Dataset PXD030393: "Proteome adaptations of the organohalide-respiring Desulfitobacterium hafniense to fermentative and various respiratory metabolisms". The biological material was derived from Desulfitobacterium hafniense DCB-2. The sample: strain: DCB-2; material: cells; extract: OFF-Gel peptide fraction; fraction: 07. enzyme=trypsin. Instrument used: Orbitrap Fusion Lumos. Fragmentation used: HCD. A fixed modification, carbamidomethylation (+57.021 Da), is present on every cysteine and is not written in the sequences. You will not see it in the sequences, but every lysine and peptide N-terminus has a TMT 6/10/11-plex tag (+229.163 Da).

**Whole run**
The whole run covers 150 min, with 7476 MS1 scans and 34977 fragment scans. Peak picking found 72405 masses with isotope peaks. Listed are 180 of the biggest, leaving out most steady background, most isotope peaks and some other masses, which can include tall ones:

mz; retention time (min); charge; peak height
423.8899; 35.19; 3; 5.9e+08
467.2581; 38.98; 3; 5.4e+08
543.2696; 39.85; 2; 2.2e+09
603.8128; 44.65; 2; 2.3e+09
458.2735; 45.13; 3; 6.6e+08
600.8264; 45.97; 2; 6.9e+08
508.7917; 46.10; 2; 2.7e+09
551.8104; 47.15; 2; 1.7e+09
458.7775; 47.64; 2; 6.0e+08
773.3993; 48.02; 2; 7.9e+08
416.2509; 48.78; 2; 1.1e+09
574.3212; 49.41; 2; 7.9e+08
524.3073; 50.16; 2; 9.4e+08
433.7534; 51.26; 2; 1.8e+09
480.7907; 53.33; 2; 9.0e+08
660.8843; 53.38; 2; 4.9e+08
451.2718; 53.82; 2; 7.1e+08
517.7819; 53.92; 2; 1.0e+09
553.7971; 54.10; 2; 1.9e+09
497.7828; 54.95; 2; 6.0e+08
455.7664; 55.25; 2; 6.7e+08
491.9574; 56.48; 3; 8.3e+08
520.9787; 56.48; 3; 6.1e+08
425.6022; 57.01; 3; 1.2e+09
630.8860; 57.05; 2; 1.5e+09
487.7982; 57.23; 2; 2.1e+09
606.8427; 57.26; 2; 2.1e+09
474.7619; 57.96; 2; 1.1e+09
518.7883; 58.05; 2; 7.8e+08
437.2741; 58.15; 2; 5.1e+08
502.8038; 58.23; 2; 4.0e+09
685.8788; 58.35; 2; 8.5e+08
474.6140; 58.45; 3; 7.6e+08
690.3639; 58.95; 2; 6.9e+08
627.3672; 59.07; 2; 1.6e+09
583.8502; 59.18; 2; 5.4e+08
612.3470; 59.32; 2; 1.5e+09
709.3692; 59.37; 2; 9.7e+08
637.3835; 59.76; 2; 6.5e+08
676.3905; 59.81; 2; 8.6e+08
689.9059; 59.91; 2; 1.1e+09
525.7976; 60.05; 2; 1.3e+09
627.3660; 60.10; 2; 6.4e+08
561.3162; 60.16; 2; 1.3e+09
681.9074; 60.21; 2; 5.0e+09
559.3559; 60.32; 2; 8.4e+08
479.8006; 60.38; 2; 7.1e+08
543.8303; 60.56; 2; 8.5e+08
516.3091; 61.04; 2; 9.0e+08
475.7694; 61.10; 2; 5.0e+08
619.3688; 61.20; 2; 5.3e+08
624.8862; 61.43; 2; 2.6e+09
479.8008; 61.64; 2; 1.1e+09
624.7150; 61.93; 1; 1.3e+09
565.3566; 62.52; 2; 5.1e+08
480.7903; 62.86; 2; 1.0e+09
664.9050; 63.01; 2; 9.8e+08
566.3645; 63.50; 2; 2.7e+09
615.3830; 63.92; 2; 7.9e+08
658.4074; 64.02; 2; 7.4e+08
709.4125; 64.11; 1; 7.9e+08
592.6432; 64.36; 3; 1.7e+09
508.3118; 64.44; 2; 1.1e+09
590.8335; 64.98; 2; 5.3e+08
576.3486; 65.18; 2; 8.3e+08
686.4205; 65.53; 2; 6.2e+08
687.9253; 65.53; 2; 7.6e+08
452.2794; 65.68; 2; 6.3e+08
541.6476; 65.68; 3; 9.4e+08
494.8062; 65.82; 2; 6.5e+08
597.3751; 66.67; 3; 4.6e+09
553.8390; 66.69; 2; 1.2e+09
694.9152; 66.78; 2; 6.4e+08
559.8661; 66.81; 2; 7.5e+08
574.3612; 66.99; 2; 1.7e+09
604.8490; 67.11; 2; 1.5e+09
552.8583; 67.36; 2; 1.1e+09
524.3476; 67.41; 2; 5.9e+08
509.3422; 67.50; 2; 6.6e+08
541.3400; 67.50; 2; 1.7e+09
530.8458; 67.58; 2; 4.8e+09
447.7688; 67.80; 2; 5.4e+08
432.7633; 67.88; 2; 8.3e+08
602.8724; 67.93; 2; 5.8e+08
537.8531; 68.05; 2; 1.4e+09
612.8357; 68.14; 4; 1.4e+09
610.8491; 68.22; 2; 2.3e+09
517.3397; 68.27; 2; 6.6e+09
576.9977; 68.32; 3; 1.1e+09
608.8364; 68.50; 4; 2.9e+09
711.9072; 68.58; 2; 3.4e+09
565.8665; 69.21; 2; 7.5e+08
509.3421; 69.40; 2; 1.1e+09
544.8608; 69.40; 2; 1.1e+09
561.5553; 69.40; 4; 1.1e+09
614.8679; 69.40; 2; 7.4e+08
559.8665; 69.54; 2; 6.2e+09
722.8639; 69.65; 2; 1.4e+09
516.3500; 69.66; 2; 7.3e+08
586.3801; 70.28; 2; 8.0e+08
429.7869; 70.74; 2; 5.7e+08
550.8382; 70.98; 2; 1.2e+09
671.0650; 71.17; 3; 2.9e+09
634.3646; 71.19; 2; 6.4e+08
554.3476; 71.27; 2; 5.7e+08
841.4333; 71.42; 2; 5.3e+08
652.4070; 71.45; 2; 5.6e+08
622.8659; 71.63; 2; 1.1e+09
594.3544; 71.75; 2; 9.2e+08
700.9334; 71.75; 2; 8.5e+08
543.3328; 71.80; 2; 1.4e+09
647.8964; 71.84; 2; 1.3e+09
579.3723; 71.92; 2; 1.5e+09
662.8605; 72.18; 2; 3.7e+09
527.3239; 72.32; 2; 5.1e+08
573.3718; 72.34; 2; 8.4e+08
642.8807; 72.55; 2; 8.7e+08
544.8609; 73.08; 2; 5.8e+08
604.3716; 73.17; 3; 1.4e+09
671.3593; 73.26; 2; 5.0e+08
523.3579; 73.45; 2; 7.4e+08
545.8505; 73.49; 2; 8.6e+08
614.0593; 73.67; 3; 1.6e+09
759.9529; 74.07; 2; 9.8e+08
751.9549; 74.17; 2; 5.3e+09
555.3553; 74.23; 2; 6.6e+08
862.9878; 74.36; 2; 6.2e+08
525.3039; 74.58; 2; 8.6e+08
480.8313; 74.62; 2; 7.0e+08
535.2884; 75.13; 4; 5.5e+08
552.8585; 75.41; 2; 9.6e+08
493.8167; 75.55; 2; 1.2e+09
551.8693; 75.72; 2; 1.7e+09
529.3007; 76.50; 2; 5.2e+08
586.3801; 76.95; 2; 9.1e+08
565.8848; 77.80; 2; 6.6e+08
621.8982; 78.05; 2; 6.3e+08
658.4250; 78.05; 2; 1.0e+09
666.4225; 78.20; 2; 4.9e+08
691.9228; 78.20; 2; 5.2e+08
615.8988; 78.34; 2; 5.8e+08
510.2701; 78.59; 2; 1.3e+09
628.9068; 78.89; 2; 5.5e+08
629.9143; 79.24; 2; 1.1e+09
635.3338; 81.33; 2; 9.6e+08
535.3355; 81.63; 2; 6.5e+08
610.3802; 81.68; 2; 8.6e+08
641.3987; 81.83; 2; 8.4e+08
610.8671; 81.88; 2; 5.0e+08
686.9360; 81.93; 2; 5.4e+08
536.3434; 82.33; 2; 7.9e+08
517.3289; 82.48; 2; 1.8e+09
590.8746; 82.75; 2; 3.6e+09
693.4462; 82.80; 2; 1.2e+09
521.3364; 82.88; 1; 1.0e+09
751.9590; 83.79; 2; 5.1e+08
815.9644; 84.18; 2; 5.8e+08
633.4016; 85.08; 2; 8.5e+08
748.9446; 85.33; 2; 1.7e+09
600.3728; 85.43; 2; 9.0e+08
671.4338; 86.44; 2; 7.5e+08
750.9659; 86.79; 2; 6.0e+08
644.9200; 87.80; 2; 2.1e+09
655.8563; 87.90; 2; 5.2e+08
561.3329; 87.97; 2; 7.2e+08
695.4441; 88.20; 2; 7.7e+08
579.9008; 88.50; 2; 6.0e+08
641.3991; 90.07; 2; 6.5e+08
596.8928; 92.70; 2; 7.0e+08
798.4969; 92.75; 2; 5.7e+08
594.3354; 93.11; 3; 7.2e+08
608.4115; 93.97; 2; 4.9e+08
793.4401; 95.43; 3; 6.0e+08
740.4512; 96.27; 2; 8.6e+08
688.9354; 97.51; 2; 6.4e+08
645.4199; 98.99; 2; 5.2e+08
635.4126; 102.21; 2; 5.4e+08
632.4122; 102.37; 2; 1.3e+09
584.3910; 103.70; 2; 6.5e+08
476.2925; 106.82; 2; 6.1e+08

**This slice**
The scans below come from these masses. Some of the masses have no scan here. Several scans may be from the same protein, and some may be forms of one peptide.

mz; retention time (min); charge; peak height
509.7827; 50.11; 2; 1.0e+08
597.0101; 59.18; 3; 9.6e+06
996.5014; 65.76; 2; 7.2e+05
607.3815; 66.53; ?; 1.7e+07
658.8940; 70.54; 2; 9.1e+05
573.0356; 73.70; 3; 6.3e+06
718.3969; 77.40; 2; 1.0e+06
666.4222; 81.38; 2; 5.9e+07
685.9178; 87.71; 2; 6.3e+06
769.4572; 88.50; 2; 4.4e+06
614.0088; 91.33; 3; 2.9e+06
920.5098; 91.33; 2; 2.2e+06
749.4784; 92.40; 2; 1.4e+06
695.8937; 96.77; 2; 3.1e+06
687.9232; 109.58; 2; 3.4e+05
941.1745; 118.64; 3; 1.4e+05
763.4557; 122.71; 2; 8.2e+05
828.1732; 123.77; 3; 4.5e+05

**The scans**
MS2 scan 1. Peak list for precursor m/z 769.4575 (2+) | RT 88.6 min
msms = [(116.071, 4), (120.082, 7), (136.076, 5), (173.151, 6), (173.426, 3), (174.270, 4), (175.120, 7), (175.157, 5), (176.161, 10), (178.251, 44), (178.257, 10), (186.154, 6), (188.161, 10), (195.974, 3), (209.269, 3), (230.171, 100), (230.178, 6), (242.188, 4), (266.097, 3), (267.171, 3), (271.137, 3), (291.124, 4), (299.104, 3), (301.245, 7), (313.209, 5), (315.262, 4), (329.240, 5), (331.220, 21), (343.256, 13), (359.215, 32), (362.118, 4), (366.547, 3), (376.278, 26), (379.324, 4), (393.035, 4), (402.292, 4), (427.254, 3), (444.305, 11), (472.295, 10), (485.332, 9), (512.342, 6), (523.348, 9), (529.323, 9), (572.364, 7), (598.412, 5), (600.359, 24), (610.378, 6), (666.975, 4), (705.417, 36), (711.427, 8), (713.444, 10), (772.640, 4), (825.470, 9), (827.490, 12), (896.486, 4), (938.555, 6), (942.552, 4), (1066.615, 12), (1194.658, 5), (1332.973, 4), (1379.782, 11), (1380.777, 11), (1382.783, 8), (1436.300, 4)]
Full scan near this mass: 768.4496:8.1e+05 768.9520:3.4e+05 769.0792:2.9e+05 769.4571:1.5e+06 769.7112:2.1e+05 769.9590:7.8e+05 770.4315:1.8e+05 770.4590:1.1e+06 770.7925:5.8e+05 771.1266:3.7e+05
Peptide call: EIGALNTSFK 99%
Fragment annotation: 230.171: tag ion, 359.215: b_1, 376.278: y_1, 600.359: b_4, 331.220: a_1, 1066.615: y_8, 827.490: b_6, 444.305: a_2, 713.444: b_5, 472.295: b_2, 529.323: b_3, 523.348: y_2, 825.470: y_5, 711.427: y_4, 572.364: a_4, 120.082: F immonium, 938.555: y_6, 610.378: y_3

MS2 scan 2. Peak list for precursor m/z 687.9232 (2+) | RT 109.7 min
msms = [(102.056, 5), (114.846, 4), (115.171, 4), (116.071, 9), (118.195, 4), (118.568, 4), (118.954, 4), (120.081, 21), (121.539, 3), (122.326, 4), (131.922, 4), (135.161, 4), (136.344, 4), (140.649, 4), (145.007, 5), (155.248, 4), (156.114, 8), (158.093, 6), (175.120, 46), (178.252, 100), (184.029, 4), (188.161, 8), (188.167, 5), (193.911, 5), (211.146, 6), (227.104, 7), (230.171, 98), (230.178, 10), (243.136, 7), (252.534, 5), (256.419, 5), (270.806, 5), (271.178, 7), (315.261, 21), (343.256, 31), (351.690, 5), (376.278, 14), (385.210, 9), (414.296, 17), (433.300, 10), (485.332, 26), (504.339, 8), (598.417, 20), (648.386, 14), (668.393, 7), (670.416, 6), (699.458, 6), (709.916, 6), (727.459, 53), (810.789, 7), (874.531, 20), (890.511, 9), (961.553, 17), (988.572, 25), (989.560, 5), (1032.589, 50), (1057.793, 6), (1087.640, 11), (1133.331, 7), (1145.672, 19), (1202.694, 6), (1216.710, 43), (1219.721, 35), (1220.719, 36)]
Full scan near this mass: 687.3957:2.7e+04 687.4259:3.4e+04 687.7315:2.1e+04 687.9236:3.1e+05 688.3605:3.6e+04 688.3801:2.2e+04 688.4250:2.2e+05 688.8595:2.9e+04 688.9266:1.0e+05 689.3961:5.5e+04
Peptide call: IAALEFNVLR 99%
Fragment annotation: 230.171: tag ion, 727.459: b_5, 1032.589: y_9, 175.120: y_1, 343.256: b_1, 485.332: b_3, 988.572: b_7, 120.081: F immonium, 315.261: a_1, 598.417: b_4, 874.531: b_6, 961.553: y_8, 414.296: b_2, 648.386: y_5, 1087.640: b_8, 890.511: y_7, 385.210: AALE internal, 243.136: LE internal, 271.178: y_2-NH3, 158.093: y_1-NH3, 102.056: E immonium

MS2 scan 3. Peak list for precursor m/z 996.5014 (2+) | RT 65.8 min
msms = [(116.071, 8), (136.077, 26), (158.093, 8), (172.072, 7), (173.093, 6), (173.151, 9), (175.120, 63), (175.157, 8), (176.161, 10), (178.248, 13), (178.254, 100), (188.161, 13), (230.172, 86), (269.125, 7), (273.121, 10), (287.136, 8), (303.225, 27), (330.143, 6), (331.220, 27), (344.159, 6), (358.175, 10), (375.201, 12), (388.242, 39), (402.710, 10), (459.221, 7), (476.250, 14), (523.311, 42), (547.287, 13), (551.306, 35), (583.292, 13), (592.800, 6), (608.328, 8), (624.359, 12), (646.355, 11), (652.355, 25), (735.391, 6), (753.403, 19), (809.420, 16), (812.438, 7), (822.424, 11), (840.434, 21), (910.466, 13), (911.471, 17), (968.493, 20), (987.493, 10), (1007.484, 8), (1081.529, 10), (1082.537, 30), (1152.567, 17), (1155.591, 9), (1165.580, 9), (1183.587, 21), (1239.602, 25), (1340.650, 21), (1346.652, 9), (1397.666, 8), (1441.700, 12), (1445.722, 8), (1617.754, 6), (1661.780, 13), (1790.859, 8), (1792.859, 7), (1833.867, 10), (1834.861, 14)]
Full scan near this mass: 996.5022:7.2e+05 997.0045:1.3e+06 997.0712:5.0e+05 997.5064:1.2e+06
Peptide call: TGYTTSAGNTYVATAER 99%
Fragment annotation: 230.172: tag ion, 175.120: y_1, 523.311: a_3, 388.242: b_2, 551.306: b_3, 1082.537: b_9, 303.225: a_1, 331.220: b_1, 136.077: Y immonium, 1239.602: y_12, 652.355: b_4, 1340.650: y_13, 1183.587: b_10, 840.434: b_6, 968.493: b_8, 753.403: b_5, 1152.567: y_11, 911.471: b_7, 809.420: y_7, 476.250: y_4, 910.466: y_8, 1661.780: y_16, 547.287: y_5, 1441.700: y_14, 624.359: a_4, 375.201: y_3, 822.424: b_6-H2O, 646.355: y_6, 358.175: y_3-NH3, 987.493: precursor-H2O++, 273.121: GNT internal, 1081.529: y_10, 1155.591: a_10, 1165.580: b_10-H2O, 1346.652: b_11, 287.136: y_2-NH3, 158.093: y_1-NH3, 1007.484: y_9-NH3, 1445.722: b_12, 812.438: a_6, 459.221: y_4-NH3, 172.072: GN internal, 173.093: AT internal, 735.391: b_5-H2O, 330.143: SAGN internal, 344.159: AGNT internal

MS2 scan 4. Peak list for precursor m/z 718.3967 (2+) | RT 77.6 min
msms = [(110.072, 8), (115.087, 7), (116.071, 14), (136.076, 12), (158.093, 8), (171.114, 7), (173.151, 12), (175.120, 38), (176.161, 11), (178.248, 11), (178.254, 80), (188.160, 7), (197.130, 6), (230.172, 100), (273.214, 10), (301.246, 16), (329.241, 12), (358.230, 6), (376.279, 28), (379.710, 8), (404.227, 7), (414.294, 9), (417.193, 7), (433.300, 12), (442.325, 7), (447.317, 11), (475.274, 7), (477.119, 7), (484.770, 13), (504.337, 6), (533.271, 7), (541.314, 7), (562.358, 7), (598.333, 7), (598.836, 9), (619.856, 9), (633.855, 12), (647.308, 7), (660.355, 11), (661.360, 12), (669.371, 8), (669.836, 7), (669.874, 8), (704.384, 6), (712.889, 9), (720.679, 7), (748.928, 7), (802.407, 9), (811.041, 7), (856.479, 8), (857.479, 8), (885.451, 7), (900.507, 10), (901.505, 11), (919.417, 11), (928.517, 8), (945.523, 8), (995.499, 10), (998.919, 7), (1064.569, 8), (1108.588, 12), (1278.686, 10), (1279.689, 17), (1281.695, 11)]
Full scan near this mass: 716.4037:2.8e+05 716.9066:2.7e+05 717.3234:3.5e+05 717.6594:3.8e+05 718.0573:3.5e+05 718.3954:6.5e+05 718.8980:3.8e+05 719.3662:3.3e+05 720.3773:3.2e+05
Peptide call: unidentified

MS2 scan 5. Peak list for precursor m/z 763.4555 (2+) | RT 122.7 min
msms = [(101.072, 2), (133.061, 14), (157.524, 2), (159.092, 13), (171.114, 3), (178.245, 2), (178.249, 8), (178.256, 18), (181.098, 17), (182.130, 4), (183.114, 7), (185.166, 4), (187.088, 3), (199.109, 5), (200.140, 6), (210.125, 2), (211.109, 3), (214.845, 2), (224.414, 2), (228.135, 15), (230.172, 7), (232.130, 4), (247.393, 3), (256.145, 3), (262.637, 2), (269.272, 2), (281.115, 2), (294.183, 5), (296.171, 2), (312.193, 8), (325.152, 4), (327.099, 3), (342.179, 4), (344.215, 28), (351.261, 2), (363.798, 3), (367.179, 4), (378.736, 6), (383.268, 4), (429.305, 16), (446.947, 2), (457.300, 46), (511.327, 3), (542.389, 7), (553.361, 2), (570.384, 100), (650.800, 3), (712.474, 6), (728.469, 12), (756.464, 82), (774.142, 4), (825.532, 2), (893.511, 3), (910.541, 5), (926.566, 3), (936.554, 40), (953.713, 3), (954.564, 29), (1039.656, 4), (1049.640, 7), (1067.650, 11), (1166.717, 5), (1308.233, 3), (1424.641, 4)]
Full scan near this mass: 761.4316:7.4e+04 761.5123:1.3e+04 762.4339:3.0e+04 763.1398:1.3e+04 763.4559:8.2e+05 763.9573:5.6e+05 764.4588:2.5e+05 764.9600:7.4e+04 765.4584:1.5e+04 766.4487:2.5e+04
Peptide call: NIIWPTLVQVN 99%
Fragment annotation: 570.384: b_3, 756.464: b_4, 457.300: b_2, 936.554: b_6-H2O, 954.564: b_6, 344.215: b_1, 181.098: PT-H2O internal, 429.305: a_2, 228.135: VQ internal, 133.061: y_1, 159.092: W immonium, 728.469: a_4, 1067.650: b_7, 312.193: PTL internal, 230.172: tag ion, 1049.640: b_7-H2O, 542.389: a_3, 200.140: VQ-CO internal, 1166.717: b_8, 294.183: PTL-H2O internal, 199.109: PT internal, 232.130: y_2, 1039.656: a_7, 342.179: y_3-H2O, 926.566: a_6, 171.114: PT-CO internal, 553.361: b_3-NH3, 101.072: Q immonium

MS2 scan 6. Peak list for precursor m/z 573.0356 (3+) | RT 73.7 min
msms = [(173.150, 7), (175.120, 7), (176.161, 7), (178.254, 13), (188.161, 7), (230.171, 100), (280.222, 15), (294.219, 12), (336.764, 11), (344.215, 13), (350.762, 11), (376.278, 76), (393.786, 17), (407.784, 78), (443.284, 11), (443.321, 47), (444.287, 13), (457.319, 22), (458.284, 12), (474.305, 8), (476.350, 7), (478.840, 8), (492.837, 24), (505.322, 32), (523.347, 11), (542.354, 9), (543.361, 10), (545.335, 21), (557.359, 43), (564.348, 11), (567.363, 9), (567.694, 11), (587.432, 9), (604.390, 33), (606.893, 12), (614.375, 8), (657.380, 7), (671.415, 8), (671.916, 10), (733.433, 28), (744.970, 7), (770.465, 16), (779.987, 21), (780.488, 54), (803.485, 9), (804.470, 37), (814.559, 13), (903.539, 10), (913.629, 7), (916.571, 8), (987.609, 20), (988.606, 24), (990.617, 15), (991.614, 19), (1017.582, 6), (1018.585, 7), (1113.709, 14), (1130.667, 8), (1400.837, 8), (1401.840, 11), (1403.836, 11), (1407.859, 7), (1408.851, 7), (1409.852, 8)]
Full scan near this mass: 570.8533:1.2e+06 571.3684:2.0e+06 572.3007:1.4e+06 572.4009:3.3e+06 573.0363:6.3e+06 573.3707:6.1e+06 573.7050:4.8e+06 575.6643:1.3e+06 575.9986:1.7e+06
Peptide call: KLNVAEVEK 99%
Fragment annotation: 230.171: tag ion, 407.784: b_3++, 376.278: y_1, 557.359: b_6++, 804.470: y_5, 604.390: y_3, 505.322: y_2, 733.433: y_4, 492.837: b_5++, 457.319: b_4++, 1113.709: b_6, 814.559: b_3, 294.219: b_1++, 606.893: b_7++, 350.762: b_2++, 567.694: precursor-NH3+++ 13C, 903.539: y_6, 671.916: b_8++ 13C, 587.432: b_1, 567.363: precursor-NH3+++, 671.415: b_8++, 1130.667: y_8, 1018.585: y_7 13C, 913.629: b_4, 1017.582: y_7

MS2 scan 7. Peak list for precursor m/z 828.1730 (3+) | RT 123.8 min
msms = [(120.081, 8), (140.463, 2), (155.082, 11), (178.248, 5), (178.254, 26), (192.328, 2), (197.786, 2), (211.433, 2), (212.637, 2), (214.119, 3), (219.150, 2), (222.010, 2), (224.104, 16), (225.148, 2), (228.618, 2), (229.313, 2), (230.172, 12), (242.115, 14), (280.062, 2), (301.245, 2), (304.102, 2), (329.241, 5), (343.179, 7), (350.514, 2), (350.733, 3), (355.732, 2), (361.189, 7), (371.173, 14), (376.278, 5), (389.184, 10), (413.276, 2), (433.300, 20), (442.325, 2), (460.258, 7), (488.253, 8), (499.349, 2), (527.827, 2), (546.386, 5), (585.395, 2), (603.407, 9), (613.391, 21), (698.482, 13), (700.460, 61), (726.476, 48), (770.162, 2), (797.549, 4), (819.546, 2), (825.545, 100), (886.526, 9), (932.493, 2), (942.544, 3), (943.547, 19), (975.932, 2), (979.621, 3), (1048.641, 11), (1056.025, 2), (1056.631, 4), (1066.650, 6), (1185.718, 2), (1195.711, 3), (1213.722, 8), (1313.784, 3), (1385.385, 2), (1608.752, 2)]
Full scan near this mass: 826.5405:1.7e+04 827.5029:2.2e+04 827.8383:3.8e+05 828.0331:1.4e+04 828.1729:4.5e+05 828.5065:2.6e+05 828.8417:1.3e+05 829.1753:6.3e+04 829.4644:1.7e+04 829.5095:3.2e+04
Peptide call: VLGGGIVPGSFVLLGGEPGIGK at M+1 99%
Fragment annotation: 825.545: b_7, 700.460: y_5, 726.476: b_6, 613.391: b_5, 433.300: y_2, 943.547: y_8, 224.104: PGS-H2O internal, 242.115: PGS internal, 698.482: a_6, 230.172: tag ion, 1048.641: b_10-H2O, 155.082: PG internal, 389.184: PGSF internal, 886.526: y_7, 603.407: y_4, 120.081: F immonium, 1213.722: b_11, 488.253: PGSFV internal, 1066.650: b_10, 546.386: y_3, 329.241: b_1, 376.278: y_1, 797.549: a_7, 1056.631: y_9, 1195.711: b_11-H2O, 350.733: y_5++, 979.621: b_9, 442.325: b_2, 499.349: b_3, 585.395: y_4-H2O, 301.245: a_1

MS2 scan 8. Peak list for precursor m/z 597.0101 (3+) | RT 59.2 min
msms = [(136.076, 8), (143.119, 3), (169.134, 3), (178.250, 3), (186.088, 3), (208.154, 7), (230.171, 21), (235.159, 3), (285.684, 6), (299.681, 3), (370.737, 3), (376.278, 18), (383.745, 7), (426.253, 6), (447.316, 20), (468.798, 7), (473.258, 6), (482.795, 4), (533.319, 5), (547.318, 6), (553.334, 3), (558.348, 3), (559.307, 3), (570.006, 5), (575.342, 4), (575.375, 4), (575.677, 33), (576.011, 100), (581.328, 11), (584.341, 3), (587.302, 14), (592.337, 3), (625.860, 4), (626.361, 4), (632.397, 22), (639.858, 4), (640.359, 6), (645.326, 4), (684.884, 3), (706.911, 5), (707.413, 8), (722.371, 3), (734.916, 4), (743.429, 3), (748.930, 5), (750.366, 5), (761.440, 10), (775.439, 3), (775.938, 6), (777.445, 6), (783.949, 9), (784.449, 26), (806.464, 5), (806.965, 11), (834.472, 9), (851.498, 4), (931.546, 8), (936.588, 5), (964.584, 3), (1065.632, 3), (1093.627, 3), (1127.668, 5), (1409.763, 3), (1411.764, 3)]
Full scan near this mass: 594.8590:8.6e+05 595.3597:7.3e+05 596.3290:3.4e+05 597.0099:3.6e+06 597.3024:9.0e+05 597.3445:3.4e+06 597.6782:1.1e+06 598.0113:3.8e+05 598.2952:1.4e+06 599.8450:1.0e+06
Peptide call: M(ox)REPVGLEGQAK 99%
Fragment annotation: 575.677: precursor-CH4SO+++, 632.397: y_4, 230.171: tag ion, 447.316: y_2, 376.278: y_1, 761.440: y_5, 707.413: y_11++ 13C, 931.546: y_7, 1127.668: y_9, 706.911: y_11++, 575.375: y_3, 851.498: b_6-CH4SO, 645.326: b_3-NH3, 743.429: y_5-H2O, 558.348: y_3-NH3, 964.584: b_7-CH4SO, 1093.627: b_8-CH4SO

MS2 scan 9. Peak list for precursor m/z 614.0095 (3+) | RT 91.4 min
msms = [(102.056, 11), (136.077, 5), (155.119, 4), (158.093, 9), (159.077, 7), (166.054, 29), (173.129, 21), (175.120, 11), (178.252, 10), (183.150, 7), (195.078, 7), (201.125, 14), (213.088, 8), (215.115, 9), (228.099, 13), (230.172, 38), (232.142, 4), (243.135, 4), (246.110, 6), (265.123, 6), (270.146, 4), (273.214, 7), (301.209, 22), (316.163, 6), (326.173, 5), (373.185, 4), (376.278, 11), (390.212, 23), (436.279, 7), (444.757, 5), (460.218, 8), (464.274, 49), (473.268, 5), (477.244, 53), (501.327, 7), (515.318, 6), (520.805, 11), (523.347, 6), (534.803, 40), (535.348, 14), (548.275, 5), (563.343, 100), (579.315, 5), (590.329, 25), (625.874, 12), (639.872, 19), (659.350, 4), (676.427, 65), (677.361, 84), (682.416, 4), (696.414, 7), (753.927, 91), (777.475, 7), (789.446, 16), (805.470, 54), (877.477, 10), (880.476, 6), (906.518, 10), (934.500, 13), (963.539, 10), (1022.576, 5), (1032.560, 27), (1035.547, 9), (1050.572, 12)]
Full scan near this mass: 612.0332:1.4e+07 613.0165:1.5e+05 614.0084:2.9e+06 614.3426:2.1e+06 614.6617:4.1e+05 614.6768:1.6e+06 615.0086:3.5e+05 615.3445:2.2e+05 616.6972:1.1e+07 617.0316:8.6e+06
Peptide call: AYVLETGSISISGTGR 99%
Fragment annotation: 563.343: b_3, 677.361: y_7, 676.427: b_4, 805.470: b_5, 477.244: y_5, 464.274: b_2, 230.172: tag ion, 1032.560: b_8-H2O, 590.329: y_6, 390.212: y_4, 301.209: b_1, 173.129: SI-CO internal, 201.125: SI internal, 535.348: a_3, 934.500: y_10, 228.099: TGS-H2O internal, 1050.572: b_8, 102.056: E immonium, 175.120: y_1, 877.477: y_9, 963.539: b_7, 906.518: b_6, 215.115: y_2-NH3, 1035.547: y_11, 158.093: y_1-NH3, 460.218: y_5-NH3, 436.279: a_2, 159.077: TG internal, 273.214: a_1, 777.475: a_5, 246.110: TGS internal, 316.163: y_3-NH3, 136.077: Y immonium, 1022.576: a_8, 243.135: LE internal, 232.142: y_2, 659.350: y_7-H2O, 373.185: y_4-NH3

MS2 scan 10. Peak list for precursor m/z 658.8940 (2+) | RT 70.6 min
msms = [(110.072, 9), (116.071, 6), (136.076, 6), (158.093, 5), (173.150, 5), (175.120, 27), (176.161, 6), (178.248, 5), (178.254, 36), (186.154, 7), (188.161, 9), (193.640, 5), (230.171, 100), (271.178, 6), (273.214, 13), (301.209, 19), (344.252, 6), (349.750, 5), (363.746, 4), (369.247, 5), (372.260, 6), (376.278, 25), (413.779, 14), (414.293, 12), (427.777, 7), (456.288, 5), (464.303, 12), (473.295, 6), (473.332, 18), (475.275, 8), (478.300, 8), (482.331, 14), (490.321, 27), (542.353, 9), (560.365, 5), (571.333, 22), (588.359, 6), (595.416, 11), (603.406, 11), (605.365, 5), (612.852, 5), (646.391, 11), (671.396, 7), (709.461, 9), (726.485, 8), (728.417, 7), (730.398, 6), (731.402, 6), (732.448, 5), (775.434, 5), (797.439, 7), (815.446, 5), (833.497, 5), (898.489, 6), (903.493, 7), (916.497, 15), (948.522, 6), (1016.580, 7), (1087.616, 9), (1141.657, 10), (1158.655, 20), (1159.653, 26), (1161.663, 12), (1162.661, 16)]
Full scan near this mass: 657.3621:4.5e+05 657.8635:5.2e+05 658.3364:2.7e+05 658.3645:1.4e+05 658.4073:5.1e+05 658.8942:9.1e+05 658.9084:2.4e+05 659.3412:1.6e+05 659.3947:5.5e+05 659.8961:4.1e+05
Peptide call: AIQEGSTIIR 99%
Fragment annotation: 230.171: tag ion, 175.120: y_1, 301.209: b_1, 916.497: b_7, 273.214: a_1, 414.293: b_2, 646.391: y_6, 542.353: b_3, 728.417: b_5, 1016.580: y_9, 671.396: b_4, 903.493: y_8, 797.439: b_6-H2O, 898.489: b_7-H2O, 271.178: y_2-NH3, 775.434: y_7, 815.446: b_6, 158.093: y_1-NH3

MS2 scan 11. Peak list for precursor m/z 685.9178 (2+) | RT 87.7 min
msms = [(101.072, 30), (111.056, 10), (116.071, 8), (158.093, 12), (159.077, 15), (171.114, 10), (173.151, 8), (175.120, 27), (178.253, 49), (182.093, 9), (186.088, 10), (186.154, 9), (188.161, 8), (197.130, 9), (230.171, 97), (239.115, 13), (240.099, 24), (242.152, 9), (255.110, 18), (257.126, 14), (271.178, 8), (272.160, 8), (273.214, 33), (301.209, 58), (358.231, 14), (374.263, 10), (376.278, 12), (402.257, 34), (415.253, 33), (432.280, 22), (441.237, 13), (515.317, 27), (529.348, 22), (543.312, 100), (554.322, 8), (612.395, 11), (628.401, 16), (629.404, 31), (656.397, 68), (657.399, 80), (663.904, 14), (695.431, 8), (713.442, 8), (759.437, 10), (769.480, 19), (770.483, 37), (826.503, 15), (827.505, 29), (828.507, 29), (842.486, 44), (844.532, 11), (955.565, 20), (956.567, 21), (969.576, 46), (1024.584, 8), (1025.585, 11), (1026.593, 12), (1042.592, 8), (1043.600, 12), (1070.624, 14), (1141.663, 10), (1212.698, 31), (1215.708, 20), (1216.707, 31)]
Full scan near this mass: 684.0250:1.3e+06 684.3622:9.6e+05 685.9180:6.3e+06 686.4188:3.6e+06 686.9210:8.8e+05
Peptide call: ATPLTEIQIR 99%
Fragment annotation: 230.171: tag ion, 301.209: b_1, 969.576: y_8, 842.486: b_6, 402.257: b_2, 273.214: a_1, 101.072: Q immonium, 175.120: y_1, 529.348: y_4, 956.567: b_7 13C, 955.565: b_7, 1070.624: y_9, 441.237: PLTE internal, 158.093: y_1-NH3, 612.395: b_4, 759.437: y_6, 374.263: a_2, 695.431: b_5-H2O, 713.442: b_5, 554.322: PLTEI internal, 271.178: y_2-NH3

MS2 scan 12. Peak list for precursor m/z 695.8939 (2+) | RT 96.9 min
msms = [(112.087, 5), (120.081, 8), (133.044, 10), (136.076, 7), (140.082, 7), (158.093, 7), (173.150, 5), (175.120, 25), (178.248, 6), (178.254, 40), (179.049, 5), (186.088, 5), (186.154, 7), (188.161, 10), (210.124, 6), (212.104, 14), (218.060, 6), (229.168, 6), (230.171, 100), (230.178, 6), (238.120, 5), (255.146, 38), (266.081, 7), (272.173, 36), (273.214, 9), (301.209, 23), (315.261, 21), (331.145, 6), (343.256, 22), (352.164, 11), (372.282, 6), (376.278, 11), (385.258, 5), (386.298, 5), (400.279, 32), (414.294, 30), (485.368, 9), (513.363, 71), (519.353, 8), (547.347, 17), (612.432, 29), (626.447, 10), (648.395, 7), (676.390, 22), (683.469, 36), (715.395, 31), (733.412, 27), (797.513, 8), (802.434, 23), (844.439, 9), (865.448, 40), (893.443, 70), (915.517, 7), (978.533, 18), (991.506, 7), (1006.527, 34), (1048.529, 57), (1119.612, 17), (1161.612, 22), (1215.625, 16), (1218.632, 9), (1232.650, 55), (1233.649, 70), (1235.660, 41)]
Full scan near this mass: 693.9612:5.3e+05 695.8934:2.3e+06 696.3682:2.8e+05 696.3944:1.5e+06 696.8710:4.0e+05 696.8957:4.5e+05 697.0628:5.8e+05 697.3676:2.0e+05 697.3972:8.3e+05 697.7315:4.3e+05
Peptide call: LGFEGCIIPR 99%
Fragment annotation: 230.171: tag ion, 893.443: b_6, 1048.529: y_9, 865.448: a_6, 255.146: y_2-NH3, 272.173: y_2, 1006.527: b_7, 400.279: b_2, 715.395: y_6, 733.412: b_5, 175.120: y_1, 343.256: b_1, 676.390: b_4, 315.261: a_1, 978.533: a_7, 1119.612: b_8, 547.347: b_3, 133.044: C(cam) immonium, 844.439: y_7, 519.353: a_3, 120.081: F immonium, 158.093: y_1-NH3, 648.395: a_4, 991.506: y_8, 331.145: GCI internal, 372.282: a_2, 385.258: y_3, 112.087: R-NH3 immonium

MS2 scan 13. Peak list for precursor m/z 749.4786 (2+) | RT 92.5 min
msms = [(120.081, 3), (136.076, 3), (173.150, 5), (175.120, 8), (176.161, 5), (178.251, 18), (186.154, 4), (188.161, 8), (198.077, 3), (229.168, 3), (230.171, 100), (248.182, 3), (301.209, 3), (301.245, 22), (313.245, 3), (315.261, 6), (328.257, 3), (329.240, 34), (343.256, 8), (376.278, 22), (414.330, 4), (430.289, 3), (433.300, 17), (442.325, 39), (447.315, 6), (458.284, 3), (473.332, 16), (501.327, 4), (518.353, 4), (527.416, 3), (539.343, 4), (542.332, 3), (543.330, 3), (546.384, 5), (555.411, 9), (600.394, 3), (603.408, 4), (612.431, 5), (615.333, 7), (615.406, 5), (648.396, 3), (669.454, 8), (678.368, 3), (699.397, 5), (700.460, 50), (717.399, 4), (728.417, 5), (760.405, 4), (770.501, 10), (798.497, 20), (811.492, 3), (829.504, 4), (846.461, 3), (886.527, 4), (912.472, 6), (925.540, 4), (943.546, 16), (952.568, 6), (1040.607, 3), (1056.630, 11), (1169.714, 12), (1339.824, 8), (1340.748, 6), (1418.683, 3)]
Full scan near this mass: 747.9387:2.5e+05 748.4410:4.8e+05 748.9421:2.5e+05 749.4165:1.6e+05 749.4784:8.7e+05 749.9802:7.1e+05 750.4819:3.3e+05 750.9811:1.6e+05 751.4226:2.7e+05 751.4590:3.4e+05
Peptide call: VLLGGEPGIGK 99%
Fragment annotation: 230.171: tag ion, 700.460: y_5, 442.325: b_2, 329.240: b_1, 301.245: a_1, 376.278: y_1, 798.497: b_6, 433.300: y_2, 943.546: y_8, 1169.714: y_10, 1056.630: y_9, 770.501: a_6, 555.411: b_3, 669.454: b_5, 952.568: b_8, 546.384: y_3, 612.431: b_4, 603.408: y_4, 886.527: y_7, 414.330: a_2, 829.504: y_6, 925.540: y_8-H2O, 527.416: a_3, 811.492: y_6-H2O

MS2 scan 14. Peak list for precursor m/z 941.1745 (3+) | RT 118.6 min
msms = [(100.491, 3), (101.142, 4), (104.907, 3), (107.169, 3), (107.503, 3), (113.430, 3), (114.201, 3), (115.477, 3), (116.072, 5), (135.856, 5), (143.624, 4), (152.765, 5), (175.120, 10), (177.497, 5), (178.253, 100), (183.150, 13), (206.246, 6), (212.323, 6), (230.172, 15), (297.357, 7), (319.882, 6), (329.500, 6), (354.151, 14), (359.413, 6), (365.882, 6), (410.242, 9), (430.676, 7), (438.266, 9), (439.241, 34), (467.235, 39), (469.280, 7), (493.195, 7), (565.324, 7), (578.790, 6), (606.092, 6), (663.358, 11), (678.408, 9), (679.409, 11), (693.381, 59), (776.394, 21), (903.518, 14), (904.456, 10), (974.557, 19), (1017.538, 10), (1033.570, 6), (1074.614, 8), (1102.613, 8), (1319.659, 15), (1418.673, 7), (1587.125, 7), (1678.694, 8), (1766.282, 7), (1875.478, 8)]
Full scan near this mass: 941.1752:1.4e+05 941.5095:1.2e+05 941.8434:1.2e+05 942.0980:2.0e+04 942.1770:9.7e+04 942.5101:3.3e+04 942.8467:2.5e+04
Peptide call: SFTQPIAQLSSISNTLQSTAAAAER 90%
Fragment annotation: 693.381: b_4, 776.394: y_8, 974.557: b_7, 1319.659: y_13, 230.172: tag ion, 903.518: b_6, 175.120: y_1, 1017.538: y_10, 904.456: y_9, 410.242: QPIA internal, 1074.614: a_8, 1102.613: b_8, 565.324: b_3

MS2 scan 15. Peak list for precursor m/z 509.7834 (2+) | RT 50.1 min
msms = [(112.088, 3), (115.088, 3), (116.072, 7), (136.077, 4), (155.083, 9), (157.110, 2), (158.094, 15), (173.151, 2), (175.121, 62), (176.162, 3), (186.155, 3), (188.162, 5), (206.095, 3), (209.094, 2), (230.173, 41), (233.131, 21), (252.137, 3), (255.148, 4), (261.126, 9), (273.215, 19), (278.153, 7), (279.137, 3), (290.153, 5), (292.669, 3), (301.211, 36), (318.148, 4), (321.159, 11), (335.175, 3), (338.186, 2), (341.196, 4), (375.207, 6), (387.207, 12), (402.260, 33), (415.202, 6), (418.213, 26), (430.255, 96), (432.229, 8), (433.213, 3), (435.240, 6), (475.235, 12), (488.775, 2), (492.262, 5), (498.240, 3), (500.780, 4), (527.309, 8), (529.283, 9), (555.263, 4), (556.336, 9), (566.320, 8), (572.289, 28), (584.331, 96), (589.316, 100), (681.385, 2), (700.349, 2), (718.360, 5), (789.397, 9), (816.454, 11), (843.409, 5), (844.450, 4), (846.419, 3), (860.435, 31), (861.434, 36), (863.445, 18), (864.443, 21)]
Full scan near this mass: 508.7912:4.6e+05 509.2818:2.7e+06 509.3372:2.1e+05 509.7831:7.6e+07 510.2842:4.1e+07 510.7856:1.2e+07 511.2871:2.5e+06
Peptide call: AEPGPYR 99%
Fragment annotation: 589.316: y_5, 584.331: b_4, 430.255: b_2, 175.121: y_1, 230.173: tag ion, 301.211: b_1, 402.260: a_2, 572.289: y_5-NH3, 418.213: y_3-NH3, 233.131: PY-CO internal, 273.215: a_1, 158.094: y_1-NH3, 475.235: y_4-NH3, 816.454: a_6, 321.159: y_2-NH3, 261.126: PY internal, 155.083: PG internal, 556.336: a_4, 566.320: b_4-H2O, 527.309: b_3, 415.202: PGPY internal, 435.240: y_3, 492.262: y_4, 718.360: y_6, 844.450: b_6, 318.148: GPY internal, 136.077: Y immonium, 500.780: precursor-H2O++, 112.088: R-NH3 immonium, 252.137: PGP internal, 700.349: y_6-H2O, 157.110: y_1-H2O, 338.186: y_2, 681.385: b_5

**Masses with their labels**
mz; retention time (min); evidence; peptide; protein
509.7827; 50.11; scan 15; AEPGPYR; Uncharacterized protein (B8FT36)
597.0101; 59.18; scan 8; M(ox)REPVGLEGQAK; Uncharacterized protein (B8FT36)
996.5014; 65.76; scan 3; TGYTTSAGNTYVATAER; Serine-type D-Ala-D-Ala carboxypeptidase (B8FPG8)
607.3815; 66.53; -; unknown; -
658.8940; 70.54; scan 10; AIQEGSTIIR; Pyridoxal phosphate homeostasis protein (B8FT41)
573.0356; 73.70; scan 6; KLNVAEVEK; Phosphohistidine phosphatase, SixA (B8FS06)
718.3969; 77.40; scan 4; unknown; -
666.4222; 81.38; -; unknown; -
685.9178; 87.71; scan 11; ATPLTEIQIR; radA
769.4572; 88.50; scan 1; EIGALNTSFK; Serine-type D-Ala-D-Ala carboxypeptidase (B8FPG8)
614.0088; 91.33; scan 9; AYVLETGSISISGTGR; ABC transporter related (B8G0I0)
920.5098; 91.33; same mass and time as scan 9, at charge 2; AYVLETGSISISGTGR; ABC transporter related (B8G0I0)
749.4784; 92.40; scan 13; VLLGGEPGIGK; radA
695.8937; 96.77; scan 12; LGFEGCIIPR; radA
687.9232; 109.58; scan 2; IAALEFNVLR; Uncharacterized protein (B8FRG6)
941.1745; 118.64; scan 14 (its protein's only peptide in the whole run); SFTQPIAQLSSISNTLQSTAAAAER; ABC transporter related (B8FRD7) (rests on one peptide)
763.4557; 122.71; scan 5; NIIWPTLVQVN; Pyridoxal phosphate homeostasis protein (B8FT41)
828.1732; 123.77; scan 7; VLGGGIVPGSFVLLGGEPGIGK at M+1; radA

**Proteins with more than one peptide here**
- Scans 1 and 3: 2 peptides of Serine-type D-Ala-D-Ala carboxypeptidase (Dhaf_1647, B8FPG8). These scans cover residues 149-158 and 228-244 of its 423 residues.
- Scans 5 and 10: 2 peptides of Pyridoxal phosphate homeostasis protein (Dhaf_4047, B8FT41). These scans cover residues 115-125 and 209-218 of its 233 residues.
- Scans 7, 11, 12 and 13: 4 peptides of DNA repair protein RadA (radA, B8G1T4). These scans cover residues 52-61, 76-97 and 410-419 of its 449 residues.
- Scans 8 and 15: 2 peptides of Uncharacterized protein (Dhaf_4042, B8FT36). These scans cover residues 60-66 and 133-144 of its 155 residues.